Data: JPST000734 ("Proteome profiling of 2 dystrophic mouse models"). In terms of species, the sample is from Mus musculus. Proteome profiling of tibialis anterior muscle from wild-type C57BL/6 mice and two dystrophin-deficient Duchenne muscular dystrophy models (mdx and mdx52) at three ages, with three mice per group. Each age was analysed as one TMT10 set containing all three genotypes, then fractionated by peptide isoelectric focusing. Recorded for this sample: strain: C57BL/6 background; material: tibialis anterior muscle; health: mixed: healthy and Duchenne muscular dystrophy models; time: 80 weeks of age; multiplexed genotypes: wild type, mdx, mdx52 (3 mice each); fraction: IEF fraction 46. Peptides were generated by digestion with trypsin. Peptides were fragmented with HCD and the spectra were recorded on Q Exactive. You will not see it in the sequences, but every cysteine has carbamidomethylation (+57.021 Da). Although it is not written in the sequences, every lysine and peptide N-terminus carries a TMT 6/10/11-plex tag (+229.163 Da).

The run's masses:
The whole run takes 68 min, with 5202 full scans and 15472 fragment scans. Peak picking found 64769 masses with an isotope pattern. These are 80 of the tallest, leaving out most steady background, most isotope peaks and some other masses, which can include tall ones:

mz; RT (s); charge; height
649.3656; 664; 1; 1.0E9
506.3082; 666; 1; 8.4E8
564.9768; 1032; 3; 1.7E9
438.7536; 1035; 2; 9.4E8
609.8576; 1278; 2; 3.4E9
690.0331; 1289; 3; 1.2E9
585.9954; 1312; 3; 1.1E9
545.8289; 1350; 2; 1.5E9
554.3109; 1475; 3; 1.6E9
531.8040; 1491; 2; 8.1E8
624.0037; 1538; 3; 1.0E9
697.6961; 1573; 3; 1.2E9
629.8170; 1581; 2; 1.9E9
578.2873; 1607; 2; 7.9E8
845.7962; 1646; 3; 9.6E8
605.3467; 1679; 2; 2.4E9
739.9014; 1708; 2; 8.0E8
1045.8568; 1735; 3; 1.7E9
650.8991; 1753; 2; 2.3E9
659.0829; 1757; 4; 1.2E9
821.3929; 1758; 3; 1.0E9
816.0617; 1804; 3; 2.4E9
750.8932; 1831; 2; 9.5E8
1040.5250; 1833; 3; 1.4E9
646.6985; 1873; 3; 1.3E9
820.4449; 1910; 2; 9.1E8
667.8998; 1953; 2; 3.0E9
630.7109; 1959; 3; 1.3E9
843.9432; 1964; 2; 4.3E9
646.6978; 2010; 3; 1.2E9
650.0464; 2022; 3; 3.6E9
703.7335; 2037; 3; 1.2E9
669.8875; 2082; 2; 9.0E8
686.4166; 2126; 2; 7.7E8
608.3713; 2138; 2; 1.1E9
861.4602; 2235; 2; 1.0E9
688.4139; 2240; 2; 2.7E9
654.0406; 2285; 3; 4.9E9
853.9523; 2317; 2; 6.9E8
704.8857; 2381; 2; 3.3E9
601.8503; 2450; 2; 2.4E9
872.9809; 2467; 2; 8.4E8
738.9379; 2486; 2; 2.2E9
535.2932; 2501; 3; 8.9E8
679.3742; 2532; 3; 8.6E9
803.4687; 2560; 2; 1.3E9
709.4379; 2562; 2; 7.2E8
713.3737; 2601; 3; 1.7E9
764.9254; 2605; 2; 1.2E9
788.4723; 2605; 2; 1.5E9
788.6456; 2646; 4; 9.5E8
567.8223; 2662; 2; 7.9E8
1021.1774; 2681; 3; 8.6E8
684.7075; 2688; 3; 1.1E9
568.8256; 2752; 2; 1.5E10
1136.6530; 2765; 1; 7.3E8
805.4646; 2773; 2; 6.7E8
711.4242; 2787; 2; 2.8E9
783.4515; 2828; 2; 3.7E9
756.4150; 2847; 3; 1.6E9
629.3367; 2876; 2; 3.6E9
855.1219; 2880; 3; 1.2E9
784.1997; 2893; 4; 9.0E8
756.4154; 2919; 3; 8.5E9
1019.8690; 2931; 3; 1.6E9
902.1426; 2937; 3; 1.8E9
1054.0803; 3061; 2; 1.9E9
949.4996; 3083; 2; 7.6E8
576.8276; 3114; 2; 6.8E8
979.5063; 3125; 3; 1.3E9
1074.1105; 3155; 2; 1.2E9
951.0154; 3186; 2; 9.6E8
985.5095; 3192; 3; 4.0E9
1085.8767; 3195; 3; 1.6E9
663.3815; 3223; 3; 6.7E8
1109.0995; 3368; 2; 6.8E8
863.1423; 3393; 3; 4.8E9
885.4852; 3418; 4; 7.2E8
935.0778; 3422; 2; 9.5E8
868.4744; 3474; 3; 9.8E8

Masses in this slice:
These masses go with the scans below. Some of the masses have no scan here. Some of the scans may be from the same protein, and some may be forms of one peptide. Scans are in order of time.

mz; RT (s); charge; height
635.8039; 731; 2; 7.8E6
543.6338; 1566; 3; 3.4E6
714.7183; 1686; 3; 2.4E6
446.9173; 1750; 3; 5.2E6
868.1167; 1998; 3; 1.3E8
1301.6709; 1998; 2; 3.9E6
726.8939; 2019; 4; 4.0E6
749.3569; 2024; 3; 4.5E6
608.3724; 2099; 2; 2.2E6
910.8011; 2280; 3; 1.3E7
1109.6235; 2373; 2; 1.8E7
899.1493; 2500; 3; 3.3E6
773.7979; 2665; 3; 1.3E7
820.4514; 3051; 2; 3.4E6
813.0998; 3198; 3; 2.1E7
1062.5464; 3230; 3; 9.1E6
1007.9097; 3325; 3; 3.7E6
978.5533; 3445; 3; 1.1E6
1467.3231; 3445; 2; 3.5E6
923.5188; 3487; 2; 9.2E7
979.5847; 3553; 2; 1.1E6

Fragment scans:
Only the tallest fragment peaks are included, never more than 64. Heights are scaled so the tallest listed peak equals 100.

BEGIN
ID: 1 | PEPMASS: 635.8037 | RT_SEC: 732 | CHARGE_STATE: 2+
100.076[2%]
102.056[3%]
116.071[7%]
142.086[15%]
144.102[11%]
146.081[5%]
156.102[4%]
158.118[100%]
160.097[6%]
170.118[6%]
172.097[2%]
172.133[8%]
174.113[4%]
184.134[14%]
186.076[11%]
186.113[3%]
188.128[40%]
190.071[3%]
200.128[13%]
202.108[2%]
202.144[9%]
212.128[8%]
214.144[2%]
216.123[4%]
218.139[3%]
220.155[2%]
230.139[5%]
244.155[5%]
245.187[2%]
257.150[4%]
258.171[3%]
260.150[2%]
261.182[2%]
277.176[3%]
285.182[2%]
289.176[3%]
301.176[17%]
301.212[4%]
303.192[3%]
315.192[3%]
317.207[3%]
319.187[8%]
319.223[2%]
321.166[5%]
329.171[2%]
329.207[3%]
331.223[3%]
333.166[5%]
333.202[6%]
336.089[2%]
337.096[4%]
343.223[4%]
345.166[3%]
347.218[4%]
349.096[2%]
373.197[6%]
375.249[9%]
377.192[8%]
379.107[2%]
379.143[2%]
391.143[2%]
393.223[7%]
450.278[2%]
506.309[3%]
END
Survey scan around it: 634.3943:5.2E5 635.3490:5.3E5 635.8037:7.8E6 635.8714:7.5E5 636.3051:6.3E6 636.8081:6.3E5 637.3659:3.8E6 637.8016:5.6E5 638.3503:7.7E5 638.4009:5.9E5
Best candidate: unidentified

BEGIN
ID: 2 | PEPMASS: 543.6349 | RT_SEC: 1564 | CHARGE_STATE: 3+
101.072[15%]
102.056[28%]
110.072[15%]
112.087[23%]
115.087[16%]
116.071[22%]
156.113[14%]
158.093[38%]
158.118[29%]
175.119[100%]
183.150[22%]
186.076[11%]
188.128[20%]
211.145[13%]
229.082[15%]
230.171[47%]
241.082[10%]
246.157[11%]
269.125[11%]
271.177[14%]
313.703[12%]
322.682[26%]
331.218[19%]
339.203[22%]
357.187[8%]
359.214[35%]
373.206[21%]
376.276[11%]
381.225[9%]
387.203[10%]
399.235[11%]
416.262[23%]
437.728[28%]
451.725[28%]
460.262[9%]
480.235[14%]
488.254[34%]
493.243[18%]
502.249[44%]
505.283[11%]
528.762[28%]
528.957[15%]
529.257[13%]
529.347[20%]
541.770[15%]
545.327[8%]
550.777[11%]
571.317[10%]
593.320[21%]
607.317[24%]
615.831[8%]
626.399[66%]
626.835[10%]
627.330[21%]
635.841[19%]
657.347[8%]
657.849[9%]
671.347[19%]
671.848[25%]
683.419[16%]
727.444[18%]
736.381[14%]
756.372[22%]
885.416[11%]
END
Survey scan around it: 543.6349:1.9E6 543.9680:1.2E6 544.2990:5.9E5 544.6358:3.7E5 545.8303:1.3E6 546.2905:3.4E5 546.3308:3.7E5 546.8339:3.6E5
Best candidate: EEREETPIQLR
Confidence in the match: 0.99
Ions assigned: 101.072: immonium Q, 102.056: immonium E, 112.087: immonium R-NH3, 158.093: y(1)-NH3, 175.119: y(1), 183.150: int PI-CO, 211.145: int PI, 230.171: cleaved tag, 271.177: y(2)-NH3, 313.703: y(5)^2+, 322.682: b(3)^2+, 331.218: a(1), 339.203: int PIQ, 359.214: b(1), 387.203: b(4)^2+, 399.235: y(3)-NH3, 416.262: y(3), 451.725: b(5)^2+, 460.262: a(2), 488.254: b(2), 493.243: b(6)-H2O^2+, 502.249: b(6)^2+, 529.347: y(4), 541.770: b(7)-H2O^2+, 550.777: b(7)^2+, 571.317: y(9)^2+, 607.317: b(8)^2+, 626.399: y(5), 626.835: y(10)-H2O^2+, 627.330: b(3)-NH3, 635.841: y(10)^2+, 671.347: b(9)^2+, 671.848: b(9)^2+ isotope, 727.444: y(6), 756.372: b(4)-NH3, 885.416: b(5)-NH3

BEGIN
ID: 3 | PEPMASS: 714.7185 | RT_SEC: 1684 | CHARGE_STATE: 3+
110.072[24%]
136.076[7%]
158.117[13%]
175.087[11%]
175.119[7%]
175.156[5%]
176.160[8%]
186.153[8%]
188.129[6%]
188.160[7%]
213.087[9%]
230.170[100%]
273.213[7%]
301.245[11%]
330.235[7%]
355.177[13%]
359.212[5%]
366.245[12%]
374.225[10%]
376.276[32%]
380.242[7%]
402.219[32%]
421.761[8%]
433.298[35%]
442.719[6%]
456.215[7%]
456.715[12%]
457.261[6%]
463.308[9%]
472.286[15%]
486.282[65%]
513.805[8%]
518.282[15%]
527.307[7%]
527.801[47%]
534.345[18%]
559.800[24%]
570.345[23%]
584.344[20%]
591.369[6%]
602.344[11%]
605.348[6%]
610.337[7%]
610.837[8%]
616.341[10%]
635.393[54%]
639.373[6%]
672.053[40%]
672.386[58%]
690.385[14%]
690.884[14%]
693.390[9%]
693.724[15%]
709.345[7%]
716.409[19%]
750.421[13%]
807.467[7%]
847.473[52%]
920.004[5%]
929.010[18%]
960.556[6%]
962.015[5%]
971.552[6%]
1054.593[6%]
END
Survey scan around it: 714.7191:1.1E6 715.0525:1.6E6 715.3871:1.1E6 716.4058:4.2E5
Best candidate: GDKM[Oxidation]EM[Oxidation]LPDTTGK
Confidence in the match: 0.99
Ions assigned: 230.170: cleaved tag, 374.225: a(2), 376.276: y(1), 380.242: b(3)^2+, 402.219: b(2), 433.298: y(2), 518.282: b(5)^2+, 534.345: y(3), 635.393: y(4), 693.390: prec-CH4SO^3+, 693.724: prec-CH4SO^3+ isotope, 750.421: y(5), 847.473: y(6), 960.556: y(7), 971.552: b(5)-CH4SO

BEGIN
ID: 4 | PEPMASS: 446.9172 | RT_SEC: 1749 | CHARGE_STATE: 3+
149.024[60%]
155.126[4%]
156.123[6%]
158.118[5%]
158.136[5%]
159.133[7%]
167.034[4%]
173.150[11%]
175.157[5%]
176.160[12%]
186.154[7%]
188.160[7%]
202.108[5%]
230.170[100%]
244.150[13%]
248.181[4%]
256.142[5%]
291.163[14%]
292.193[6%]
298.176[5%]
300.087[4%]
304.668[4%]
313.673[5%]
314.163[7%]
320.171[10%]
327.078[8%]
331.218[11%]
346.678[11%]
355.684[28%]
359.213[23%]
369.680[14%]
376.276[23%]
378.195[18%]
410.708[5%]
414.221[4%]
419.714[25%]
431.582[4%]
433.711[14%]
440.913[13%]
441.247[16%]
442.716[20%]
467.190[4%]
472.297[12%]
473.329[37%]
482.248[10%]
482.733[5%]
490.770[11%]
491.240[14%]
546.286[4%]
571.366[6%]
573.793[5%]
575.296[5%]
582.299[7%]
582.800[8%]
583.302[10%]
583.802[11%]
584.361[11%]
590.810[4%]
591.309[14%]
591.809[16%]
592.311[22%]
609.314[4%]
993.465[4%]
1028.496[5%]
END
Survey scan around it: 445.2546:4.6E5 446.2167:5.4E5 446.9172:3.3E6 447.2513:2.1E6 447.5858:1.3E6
Best candidate: EIVEQPK, carrying a calcium ion in place of two protons (+37.947 Da) at an undetermined site
Confidence in the match: 0.90
Ions assigned: 230.170: cleaved tag, 331.218: a(1), 359.213: b(1), 376.276: y(1), 440.913: prec-H2O^3+, 441.247: prec-H2O^3+ isotope, 472.297: b(2), 473.329: y(2), 490.770: y(6)^2+, 571.366: b(3), 584.361: y(3)-NH3

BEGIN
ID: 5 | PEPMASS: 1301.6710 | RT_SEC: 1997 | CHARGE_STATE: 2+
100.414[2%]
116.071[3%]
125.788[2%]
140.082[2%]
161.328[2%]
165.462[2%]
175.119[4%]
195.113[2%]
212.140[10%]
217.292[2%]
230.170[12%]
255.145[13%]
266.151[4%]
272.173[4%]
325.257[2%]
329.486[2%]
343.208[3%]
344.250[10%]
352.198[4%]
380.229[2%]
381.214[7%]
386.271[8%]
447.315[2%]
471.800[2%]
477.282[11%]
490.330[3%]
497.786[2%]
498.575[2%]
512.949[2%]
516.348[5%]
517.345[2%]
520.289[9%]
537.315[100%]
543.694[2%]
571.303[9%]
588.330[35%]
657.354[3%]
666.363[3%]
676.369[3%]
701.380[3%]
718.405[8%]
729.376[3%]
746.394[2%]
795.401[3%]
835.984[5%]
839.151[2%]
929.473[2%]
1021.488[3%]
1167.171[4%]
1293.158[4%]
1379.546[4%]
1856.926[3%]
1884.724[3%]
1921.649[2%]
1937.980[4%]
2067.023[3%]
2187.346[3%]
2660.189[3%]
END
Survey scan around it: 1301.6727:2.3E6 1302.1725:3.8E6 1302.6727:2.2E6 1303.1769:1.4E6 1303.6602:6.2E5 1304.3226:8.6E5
Best candidate: RSDSAPPSPVSATVPEEEPPAPR
Confidence in the match: 0.90
Ions assigned: 175.119: y(1), 195.113: int PP, 230.170: cleaved tag, 255.145: y(2)-NH3, 266.151: int APP, 272.173: y(2), 343.208: y(3), 381.214: int PSPV, 386.271: b(1), 520.289: y(5)-NH3, 537.315: y(5), 571.303: b(3)-NH3, 588.330: b(3), 657.354: b(4)-H2O, 666.363: y(6), 718.405: a(5), 729.376: b(5)-NH3, 746.394: b(5), 795.401: y(7), 1021.488: y(9), 1293.158: prec-NH3^2+, 1856.926: y(18)

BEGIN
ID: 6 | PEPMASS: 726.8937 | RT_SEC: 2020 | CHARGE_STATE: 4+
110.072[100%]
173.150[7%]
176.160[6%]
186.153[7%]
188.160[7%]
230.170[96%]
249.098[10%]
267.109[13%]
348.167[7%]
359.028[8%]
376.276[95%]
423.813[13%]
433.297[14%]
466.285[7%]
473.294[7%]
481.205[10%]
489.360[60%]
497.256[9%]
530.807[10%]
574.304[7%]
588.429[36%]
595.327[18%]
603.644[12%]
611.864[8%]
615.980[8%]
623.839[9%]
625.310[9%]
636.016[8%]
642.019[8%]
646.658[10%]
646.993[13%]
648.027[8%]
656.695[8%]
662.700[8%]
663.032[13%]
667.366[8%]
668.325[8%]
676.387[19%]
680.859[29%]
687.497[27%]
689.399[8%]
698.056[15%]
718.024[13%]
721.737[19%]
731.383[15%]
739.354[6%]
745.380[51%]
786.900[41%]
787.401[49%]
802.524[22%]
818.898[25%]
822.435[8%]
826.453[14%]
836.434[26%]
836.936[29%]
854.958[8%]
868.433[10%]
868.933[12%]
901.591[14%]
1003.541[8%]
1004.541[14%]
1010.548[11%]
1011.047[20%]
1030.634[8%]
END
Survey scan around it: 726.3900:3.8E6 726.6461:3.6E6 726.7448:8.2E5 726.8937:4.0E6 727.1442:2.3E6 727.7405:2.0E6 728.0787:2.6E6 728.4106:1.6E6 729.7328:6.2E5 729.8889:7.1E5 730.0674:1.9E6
Best candidate: NTEKEEGNEM[Oxidation]VHEVDVVIK isolated at M+2
Confidence in the match: 0.99
Ions assigned: 110.072: immonium H, 230.170: cleaved tag, 249.098: int HE-H2O, 267.109: int HE, 376.276: y(1), 466.285: b(4)^2+, 481.205: int HEVD, 489.360: y(2), 530.807: b(5)^2+, 574.304: b(3), 588.429: y(3), 595.327: b(6)^2+, 623.839: b(7)^2+, 680.859: b(8)^2+, 687.497: y(4), 739.354: b(15)^3+, 745.380: b(9)^2+, 802.524: y(5), 818.898: b(10)^2+, 868.433: b(11)^2+, 868.933: b(11)^2+ isotope, 901.591: y(6), 1030.634: y(7)

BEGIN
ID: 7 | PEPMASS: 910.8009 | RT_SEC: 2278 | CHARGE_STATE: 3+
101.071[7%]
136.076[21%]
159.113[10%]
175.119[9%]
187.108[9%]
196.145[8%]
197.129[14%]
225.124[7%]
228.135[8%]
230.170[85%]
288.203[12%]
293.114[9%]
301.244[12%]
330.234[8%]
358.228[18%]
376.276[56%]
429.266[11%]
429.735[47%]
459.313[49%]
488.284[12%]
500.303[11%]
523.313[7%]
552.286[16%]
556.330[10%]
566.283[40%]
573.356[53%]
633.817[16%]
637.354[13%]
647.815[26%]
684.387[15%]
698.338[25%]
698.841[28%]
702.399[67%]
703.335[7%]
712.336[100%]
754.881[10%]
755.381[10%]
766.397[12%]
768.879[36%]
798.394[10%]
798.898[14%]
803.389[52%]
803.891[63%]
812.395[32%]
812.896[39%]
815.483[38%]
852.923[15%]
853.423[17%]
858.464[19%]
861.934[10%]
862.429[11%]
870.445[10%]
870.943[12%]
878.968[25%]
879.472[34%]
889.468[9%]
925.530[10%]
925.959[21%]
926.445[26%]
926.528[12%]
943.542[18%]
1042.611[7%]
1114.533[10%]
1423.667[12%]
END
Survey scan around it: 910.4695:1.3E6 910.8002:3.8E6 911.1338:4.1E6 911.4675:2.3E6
Best candidate: QAARSDSGEYELSVQIENM[Oxidation]K isolated at M+1
Confidence in the match: 0.99
Ions assigned: 101.071: immonium Q, 136.076: immonium Y, 159.113: int SV-CO, 187.108: int SV, 228.135: int VQ, 230.170: cleaved tag, 293.114: int EY, 330.234: a(1), 358.228: b(1), 376.276: y(1), 429.266: b(2), 429.735: b(6)^2+, 459.313: y(2)-CH4SO, 500.303: b(3), 523.313: y(2), 566.283: b(9)^2+, 573.356: y(3)-CH4SO, 637.354: y(3), 647.815: b(10)^2+, 702.399: y(4)-CH4SO, 703.335: b(11)-H2O^2+, 712.336: b(11)^2+, 766.397: y(4), 768.879: b(12)^2+, 803.389: b(13)-H2O^2+, 803.891: b(13)-H2O^2+ isotope, 812.395: b(13)^2+, 812.896: b(13)^2+ isotope, 815.483: y(5)-CH4SO, 852.923: b(14)-H2O^2+, 853.423: b(14)-NH3^2+, 858.464: b(6), 861.934: b(14)^2+, 862.429: b(14)^2+ isotope, 925.959: b(15)^2+, 943.542: y(6)-CH4SO, 1042.611: y(7)-CH4SO, 1114.533: b(9)-NH3, 1423.667: b(11)

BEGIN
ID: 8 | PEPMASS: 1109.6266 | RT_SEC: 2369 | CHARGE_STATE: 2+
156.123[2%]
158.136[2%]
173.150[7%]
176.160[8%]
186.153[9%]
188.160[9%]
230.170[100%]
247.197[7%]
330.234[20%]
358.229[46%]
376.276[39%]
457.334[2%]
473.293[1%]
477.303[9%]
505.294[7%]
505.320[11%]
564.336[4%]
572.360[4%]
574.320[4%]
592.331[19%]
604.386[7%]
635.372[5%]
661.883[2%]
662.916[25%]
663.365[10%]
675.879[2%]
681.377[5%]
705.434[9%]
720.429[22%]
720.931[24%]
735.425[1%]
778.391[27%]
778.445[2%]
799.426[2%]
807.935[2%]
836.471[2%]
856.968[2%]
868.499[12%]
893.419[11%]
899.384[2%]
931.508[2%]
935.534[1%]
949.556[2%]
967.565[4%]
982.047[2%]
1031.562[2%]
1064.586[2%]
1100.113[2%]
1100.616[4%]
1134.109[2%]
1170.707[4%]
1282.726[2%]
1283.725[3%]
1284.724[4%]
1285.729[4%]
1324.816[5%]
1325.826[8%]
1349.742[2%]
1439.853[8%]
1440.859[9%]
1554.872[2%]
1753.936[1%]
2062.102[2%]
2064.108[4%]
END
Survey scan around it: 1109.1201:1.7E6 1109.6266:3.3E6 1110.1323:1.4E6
Best candidate: QFSAN[Deamidated]DKVYTVEK isolated at M+1
Confidence in the match: 0.90
Ions assigned: 230.170: cleaved tag, 330.234: a(1), 358.229: b(1), 376.276: y(1), 457.334: int KV, 473.293: int DK, 477.303: a(2), 505.294: b(2), 505.320: y(2), 564.336: a(3), 572.360: int DKV, 574.320: b(3)-H2O, 592.331: b(3), 604.386: y(3), 635.372: a(4), 662.916: y(7)^2+, 663.365: b(4), 705.434: y(4), 720.429: y(8)^2+, 720.931: y(8)^2+ isotope, 735.425: int DKVY, 778.391: b(5), 856.968: b(11)^2+, 868.499: y(5), 893.419: b(6), 949.556: y(6)-H2O, 967.565: y(6), 1100.113: prec-H2O^2+, 1100.616: prec-NH3^2+, 1324.816: y(7), 1325.826: y(7) isotope, 1349.742: b(8), 1439.853: y(8), 1440.859: y(8) isotope, 1554.872: y(9)

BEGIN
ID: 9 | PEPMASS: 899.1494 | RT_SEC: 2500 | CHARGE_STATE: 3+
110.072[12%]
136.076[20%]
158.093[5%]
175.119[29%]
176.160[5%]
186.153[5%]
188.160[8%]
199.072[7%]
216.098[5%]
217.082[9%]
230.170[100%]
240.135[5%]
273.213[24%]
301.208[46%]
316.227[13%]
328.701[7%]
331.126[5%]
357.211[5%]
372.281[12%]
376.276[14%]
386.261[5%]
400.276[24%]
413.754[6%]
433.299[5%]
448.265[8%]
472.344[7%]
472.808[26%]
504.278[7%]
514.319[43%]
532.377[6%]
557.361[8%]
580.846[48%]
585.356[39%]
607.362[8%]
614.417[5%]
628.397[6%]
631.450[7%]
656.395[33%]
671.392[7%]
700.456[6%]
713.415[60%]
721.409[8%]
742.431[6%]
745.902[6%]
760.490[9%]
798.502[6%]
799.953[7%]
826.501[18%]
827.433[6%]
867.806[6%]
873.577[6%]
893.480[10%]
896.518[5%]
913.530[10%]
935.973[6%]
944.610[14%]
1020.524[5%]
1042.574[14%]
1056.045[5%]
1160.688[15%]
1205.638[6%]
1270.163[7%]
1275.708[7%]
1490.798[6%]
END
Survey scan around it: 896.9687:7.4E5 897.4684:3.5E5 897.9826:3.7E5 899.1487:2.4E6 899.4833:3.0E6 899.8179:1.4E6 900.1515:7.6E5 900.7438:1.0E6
Best candidate: no peptide assigned

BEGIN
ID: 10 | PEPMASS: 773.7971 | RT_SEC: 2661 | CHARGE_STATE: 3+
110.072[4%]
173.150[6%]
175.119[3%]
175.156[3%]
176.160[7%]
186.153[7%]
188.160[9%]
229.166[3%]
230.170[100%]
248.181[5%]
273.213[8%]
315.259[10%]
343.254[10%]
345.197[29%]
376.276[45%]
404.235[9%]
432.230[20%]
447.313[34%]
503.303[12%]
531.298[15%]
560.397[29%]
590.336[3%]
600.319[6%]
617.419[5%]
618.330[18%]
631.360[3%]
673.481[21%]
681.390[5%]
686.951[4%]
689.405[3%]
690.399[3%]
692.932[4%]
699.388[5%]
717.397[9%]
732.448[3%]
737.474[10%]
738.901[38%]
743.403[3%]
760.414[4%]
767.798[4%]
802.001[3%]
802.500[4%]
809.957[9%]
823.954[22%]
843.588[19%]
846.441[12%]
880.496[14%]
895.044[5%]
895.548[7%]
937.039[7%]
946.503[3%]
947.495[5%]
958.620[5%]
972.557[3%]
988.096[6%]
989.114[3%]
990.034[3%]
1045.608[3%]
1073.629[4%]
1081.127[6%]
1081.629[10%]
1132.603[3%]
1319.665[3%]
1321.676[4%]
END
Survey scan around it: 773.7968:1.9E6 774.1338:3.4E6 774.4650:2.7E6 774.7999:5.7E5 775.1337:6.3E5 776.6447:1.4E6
Best candidate: DSVSVETGKDAVILAK
Confidence in the match: 0.99
Ions assigned: 230.170: cleaved tag, 345.197: b(1), 376.276: y(1), 404.235: a(2), 432.230: b(2), 447.313: y(2), 503.303: a(3), 531.298: b(3), 560.397: y(3), 590.336: a(4), 600.319: b(4)-H2O, 618.330: b(4), 631.360: int TGKD, 673.481: y(4), 681.390: b(9)^2+, 686.951: y(9)^2+, 689.405: a(5), 699.388: b(5)-H2O, 717.397: b(5), 737.474: y(10)^2+, 738.901: b(10)^2+, 767.798: prec-H2O^3+, 802.001: y(11)^2+, 802.500: y(11)^2+ isotope, 823.954: b(12)^2+, 843.588: y(6), 846.441: b(6), 880.496: b(13)^2+, 895.044: y(13)^2+, 895.548: y(13)^2+ isotope, 937.039: b(14)^2+, 947.495: b(7), 958.620: y(7), 972.557: b(15)^2+, 988.096: y(15)^2+

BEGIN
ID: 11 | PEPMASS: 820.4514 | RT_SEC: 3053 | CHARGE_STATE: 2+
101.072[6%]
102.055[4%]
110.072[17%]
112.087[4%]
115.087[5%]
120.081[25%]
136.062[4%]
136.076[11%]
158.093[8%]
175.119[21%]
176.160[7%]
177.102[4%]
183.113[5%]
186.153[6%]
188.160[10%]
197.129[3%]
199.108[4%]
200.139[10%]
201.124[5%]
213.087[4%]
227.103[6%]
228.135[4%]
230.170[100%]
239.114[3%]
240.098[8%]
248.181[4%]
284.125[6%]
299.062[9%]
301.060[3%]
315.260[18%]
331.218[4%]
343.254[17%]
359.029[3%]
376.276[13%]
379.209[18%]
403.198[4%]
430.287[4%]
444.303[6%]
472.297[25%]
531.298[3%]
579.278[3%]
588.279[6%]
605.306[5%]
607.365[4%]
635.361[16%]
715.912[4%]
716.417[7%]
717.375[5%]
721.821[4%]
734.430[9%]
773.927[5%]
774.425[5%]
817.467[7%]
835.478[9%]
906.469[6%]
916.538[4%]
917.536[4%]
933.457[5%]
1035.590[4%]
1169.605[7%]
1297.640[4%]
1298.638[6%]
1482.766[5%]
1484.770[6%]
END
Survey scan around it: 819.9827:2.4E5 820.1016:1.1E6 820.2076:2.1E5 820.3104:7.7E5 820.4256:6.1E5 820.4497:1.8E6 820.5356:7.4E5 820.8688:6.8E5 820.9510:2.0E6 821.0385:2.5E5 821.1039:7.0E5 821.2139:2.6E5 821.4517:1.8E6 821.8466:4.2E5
Best candidate: IEYVTVTPEGFR
Confidence in the match: 0.99
Ions assigned: 102.055: immonium E, 112.087: immonium R-NH3, 120.081: immonium F, 136.076: immonium Y, 158.093: y(1)-NH3, 175.119: y(1), 183.113: int VT-H2O, 199.108: int TP, 201.124: int VT, 227.103: int PE, 230.170: cleaved tag, 284.125: int PEG, 315.260: a(1), 343.254: b(1), 379.209: y(3), 444.303: a(2), 472.297: b(2), 588.279: y(5)-NH3, 605.306: y(5), 607.365: a(3), 635.361: b(3), 716.417: b(4)-H2O, 734.430: b(4), 817.467: b(5)-H2O, 835.478: b(5), 906.469: y(8), 916.538: b(6)-H2O, 917.536: b(6)-H2O isotope, 1035.590: b(7), 1297.640: y(11), 1298.638: y(11) isotope

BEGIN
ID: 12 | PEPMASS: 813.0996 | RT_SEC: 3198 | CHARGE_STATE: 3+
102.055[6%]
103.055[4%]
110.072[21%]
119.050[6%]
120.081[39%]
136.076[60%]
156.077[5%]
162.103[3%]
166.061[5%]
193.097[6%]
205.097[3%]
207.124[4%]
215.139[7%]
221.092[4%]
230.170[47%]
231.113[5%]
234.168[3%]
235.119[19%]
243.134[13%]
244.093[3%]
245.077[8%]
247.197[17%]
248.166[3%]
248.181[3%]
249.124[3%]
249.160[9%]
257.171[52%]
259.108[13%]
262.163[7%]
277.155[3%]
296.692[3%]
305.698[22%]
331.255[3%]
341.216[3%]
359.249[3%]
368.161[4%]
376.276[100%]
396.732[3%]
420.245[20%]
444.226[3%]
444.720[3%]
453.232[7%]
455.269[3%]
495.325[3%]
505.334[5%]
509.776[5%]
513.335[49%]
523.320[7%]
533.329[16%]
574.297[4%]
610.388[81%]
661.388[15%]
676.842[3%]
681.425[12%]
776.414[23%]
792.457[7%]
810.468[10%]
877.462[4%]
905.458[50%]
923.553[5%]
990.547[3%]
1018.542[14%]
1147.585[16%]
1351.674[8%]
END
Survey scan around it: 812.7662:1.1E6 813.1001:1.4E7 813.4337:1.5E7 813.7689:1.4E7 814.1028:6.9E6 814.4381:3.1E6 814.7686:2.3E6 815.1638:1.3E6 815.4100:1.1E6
Best candidate: W[Trp->Kynurenin]IQDEIEFGYIEAPHK
Confidence in the match: 0.90
Ions assigned: 102.055: immonium E, 110.072: immonium H, 120.081: immonium F, 136.076: immonium Y, 193.097: int GY-CO, 205.097: int FG, 207.124: int PH-CO, 215.139: int EI-CO, 221.092: int GY, 230.170: cleaved tag, 235.119: int PH, 243.134: int EI, 244.093: int QD, 245.077: int DE, 249.160: int YI-CO, 257.171: y(2)^2+, 277.155: int YI, 305.698: y(3)^2+, 341.216: y(4)^2+, 359.249: y(1)-NH3, 368.161: int FGY, 376.276: y(1), 396.732: y(5)-H2O^2+, 420.245: b(1), 495.325: y(2)-H2O, 505.334: a(2), 513.335: y(2), 533.329: b(2), 610.388: y(3), 661.388: b(3), 681.425: y(4), 776.414: b(4), 792.457: y(5)-H2O, 810.468: y(5), 877.462: a(5), 905.458: b(5), 923.553: y(6), 990.547: a(6), 1018.542: b(6), 1147.585: b(7), 1351.674: b(9)

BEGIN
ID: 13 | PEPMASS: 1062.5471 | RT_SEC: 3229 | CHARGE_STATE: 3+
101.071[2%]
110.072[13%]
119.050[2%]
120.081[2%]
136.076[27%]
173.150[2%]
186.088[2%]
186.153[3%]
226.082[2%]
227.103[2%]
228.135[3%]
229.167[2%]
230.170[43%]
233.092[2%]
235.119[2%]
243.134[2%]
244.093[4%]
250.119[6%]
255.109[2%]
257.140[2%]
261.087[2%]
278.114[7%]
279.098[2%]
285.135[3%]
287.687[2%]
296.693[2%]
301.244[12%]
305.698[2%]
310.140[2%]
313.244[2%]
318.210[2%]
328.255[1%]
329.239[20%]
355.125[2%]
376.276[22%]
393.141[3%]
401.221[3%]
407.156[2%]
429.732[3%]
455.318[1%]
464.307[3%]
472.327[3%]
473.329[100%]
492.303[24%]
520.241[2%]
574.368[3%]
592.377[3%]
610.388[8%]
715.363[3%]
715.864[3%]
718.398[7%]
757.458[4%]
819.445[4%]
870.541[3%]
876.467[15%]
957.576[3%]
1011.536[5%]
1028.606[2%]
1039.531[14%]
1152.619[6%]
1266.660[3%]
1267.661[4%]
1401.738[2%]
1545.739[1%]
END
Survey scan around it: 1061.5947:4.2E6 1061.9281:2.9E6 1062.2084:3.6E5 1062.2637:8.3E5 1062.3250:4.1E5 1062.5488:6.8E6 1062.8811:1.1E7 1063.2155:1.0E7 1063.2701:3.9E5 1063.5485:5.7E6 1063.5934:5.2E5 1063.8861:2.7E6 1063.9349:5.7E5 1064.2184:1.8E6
Best candidate: VYPETGYINYDQLEENASLFHPK
Confidence in the match: 0.99
Ions assigned: 101.071: immonium Q, 110.072: immonium H, 120.081: immonium F, 136.076: immonium Y, 186.088: int NA, 227.103: int PE, 228.135: int IN, 230.170: cleaved tag, 235.119: int HP, 243.134: int LE, 244.093: int DQ, 250.119: int NY-CO, 257.140: int FH-CO, 278.114: int NY, 279.098: int YD, 285.135: int FH, 301.244: a(1), 305.698: y(3)^2+, 329.239: b(1), 376.276: y(1), 393.141: int NYD, 407.156: int YDQ, 455.318: y(2)-H2O, 464.307: a(2), 473.329: y(2), 492.303: b(2), 520.241: int YDQL, 592.377: y(3)-H2O, 610.388: y(3), 718.398: b(4), 757.458: y(4), 819.445: b(5), 870.541: y(5), 876.467: b(6), 957.576: y(6), 1011.536: a(7), 1028.606: y(7), 1039.531: b(7), 1152.619: b(8), 1266.660: b(9), 1267.661: b(9) isotope

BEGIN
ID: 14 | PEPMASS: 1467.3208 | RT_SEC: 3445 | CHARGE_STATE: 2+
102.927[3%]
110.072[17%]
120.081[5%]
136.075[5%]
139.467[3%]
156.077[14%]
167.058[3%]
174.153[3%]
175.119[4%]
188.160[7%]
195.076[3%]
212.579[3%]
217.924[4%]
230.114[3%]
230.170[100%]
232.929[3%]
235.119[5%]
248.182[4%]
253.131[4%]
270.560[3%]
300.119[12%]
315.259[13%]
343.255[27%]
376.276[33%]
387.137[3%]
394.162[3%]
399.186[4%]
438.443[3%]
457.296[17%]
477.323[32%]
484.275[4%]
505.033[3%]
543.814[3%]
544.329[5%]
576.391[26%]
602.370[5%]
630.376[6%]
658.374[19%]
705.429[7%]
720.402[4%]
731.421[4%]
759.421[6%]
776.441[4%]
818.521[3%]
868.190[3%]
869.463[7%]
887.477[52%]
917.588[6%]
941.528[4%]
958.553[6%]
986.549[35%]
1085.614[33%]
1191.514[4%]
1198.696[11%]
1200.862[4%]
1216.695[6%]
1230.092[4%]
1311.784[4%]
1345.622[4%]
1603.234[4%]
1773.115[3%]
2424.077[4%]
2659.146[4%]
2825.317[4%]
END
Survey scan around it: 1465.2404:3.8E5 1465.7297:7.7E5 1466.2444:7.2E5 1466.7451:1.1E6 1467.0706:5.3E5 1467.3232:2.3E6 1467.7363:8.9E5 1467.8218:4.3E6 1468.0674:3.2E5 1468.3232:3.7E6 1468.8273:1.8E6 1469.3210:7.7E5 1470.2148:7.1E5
Best candidate: LNSNTQVVLLSATM[Oxidation]PSDVLEVTK
Confidence in the match: 0.99
Ions assigned: 230.114: int TQ, 230.170: cleaved tag, 300.119: int PSD, 315.259: a(1), 343.255: b(1), 376.276: y(1), 399.186: int PSDV, 457.296: b(2), 477.323: y(2), 544.329: b(3), 576.391: y(3), 630.376: a(4), 658.374: b(4), 705.429: y(4), 731.421: a(5), 759.421: b(5), 818.521: y(5), 869.463: b(6)-H2O, 887.477: b(6), 917.588: y(6), 958.553: a(7), 986.549: b(7), 1085.614: b(8), 1198.696: b(9), 1216.695: y(9), 1311.784: b(10)

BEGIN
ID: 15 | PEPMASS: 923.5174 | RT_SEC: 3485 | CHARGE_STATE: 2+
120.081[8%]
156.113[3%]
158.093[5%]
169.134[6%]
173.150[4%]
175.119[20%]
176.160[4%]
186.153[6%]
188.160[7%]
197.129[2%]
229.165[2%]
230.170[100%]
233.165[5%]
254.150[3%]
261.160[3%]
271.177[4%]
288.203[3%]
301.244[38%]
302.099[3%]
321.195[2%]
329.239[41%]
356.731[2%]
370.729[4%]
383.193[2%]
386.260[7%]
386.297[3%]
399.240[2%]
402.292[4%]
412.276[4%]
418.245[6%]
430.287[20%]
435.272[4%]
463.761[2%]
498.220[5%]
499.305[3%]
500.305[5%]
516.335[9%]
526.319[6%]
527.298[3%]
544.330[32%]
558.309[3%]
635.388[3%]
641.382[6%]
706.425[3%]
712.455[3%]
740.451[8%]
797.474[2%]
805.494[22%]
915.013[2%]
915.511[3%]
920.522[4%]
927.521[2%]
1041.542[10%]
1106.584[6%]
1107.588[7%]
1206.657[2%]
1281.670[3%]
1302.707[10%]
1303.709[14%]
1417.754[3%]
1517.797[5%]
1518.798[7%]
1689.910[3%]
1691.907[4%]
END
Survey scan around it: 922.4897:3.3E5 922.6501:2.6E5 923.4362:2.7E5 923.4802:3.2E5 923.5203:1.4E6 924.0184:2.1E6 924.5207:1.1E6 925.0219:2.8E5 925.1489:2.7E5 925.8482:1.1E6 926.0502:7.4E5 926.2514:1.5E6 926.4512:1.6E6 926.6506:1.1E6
Best candidate: VTNPVGEDVASIFLR
Confidence in the match: 0.99
Ions assigned: 120.081: immonium F, 158.093: y(1)-NH3, 169.134: int PV-CO, 175.119: y(1), 197.129: int PV, 230.170: cleaved tag, 233.165: int IF-CO, 254.150: int PVG, 261.160: int IF, 271.177: y(2)-NH3, 288.203: y(2), 301.244: a(1), 302.099: int GED, 329.239: b(1), 383.193: int PVGE, 402.292: a(2), 412.276: b(2)-H2O, 418.245: y(3)-NH3, 430.287: b(2), 435.272: y(3), 498.220: int PVGED, 516.335: a(3), 526.319: b(3)-H2O, 527.298: b(3)-NH3, 544.330: b(3), 635.388: y(5), 641.382: b(4), 706.425: y(6), 712.455: a(5), 740.451: b(5), 797.474: b(6), 805.494: y(7), 915.013: prec-NH3^2+, 915.511: prec-NH3^2+ isotope, 920.522: y(8), 1041.542: b(8), 1106.584: y(10), 1107.588: y(10) isotope, 1302.707: y(12), 1303.709: y(12) isotope, 1517.797: y(14), 1518.798: y(14) isotope

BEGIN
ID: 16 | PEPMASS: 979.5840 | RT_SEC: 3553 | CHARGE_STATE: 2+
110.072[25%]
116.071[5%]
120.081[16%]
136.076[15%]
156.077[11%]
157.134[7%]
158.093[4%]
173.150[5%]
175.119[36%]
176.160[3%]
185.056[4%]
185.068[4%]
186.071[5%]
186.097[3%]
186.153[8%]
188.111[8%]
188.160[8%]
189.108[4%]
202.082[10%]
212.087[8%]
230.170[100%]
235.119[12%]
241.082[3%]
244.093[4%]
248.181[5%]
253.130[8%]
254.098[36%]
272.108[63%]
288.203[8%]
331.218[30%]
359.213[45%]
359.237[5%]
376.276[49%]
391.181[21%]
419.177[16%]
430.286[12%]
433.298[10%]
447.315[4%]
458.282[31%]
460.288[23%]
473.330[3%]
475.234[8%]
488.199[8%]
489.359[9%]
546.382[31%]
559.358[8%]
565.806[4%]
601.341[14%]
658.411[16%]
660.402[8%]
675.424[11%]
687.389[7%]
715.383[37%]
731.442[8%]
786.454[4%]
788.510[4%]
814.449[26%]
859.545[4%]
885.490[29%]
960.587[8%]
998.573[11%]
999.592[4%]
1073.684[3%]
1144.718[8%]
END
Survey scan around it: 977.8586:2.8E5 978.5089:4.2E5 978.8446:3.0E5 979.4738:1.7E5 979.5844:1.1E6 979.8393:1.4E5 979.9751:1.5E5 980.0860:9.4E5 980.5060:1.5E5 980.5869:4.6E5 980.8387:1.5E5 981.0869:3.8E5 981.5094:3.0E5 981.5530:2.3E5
Best candidate: EVE[Methyl]NVAITALEGLK
Confidence in the match: 0.90
Ions assigned: 230.170: cleaved tag, 331.218: a(1), 359.213: b(1), 376.276: y(1), 430.286: a(2), 458.282: b(2), 489.359: y(2), 546.382: y(3), 601.341: b(3), 675.424: y(4), 687.389: a(4), 715.383: b(4), 786.454: a(5), 788.510: y(5), 814.449: b(5), 859.545: y(6), 885.490: b(6), 960.587: y(7), 998.573: b(7), 1073.684: y(8), 1144.718: y(9)

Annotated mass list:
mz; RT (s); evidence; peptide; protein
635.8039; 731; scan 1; not assigned; -
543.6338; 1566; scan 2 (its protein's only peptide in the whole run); EEREETPIQLR; Tcap (rests on one peptide)
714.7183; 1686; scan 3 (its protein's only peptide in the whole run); GDKM[Oxidation]EM[Oxidation]LPDTTGK; Synpo2 (rests on one peptide)
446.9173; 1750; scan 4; EIVEQPK plus a calcium ion in place of two protons (+37.947 Da), site not determined; Mybpc2
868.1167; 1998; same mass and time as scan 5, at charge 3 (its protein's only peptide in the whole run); RSDSAPPSPVSATVPEEEPPAPR; Jph2 (rests on one peptide)
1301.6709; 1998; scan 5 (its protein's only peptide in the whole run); RSDSAPPSPVSATVPEEEPPAPR; Jph2 (rests on one peptide)
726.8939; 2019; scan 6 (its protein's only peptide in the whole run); NTEKEEGNEM[Oxidation]VHEVDVVIK isolated at M+2; F10 (rests on one peptide)
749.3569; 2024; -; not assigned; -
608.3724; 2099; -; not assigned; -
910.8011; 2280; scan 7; QAARSDSGEYELSVQIENM[Oxidation]K isolated at M+1; Mybpc2
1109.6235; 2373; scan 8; QFSAN[Deamidated]DKVYTVEK isolated at M+1; Pgm1
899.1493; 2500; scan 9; not assigned; -
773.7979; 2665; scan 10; DSVSVETGKDAVILAK; Mybpc2
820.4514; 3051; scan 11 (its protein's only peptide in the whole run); IEYVTVTPEGFR; Supt6h (rests on one peptide)
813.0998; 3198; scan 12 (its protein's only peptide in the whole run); W[Trp->Kynurenin]IQDEIEFGYIEAPHK; Padi2 (rests on one peptide)
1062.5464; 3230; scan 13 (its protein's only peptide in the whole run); VYPETGYINYDQLEENASLFHPK; Shmt1 (rests on one peptide)
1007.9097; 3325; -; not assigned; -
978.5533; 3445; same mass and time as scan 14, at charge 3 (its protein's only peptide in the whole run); LNSNTQVVLLSATM[Oxidation]PSDVLEVTK; Eif4a1 (rests on one peptide)
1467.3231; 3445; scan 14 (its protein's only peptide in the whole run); LNSNTQVVLLSATM[Oxidation]PSDVLEVTK; Eif4a1 (rests on one peptide)
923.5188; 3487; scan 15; VTNPVGEDVASIFLR; Mybpc2
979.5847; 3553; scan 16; EVE[Methyl]NVAITALEGLK; Ckmt2

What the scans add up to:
- Scans 4, 7, 10 and 15: 4 peptides of Myosin-binding protein C, fast-type (Mybpc2, Q5XKE0). These scans cover residues 55-70, 615-629, 828-834 and 896-915 of its 1136 residues.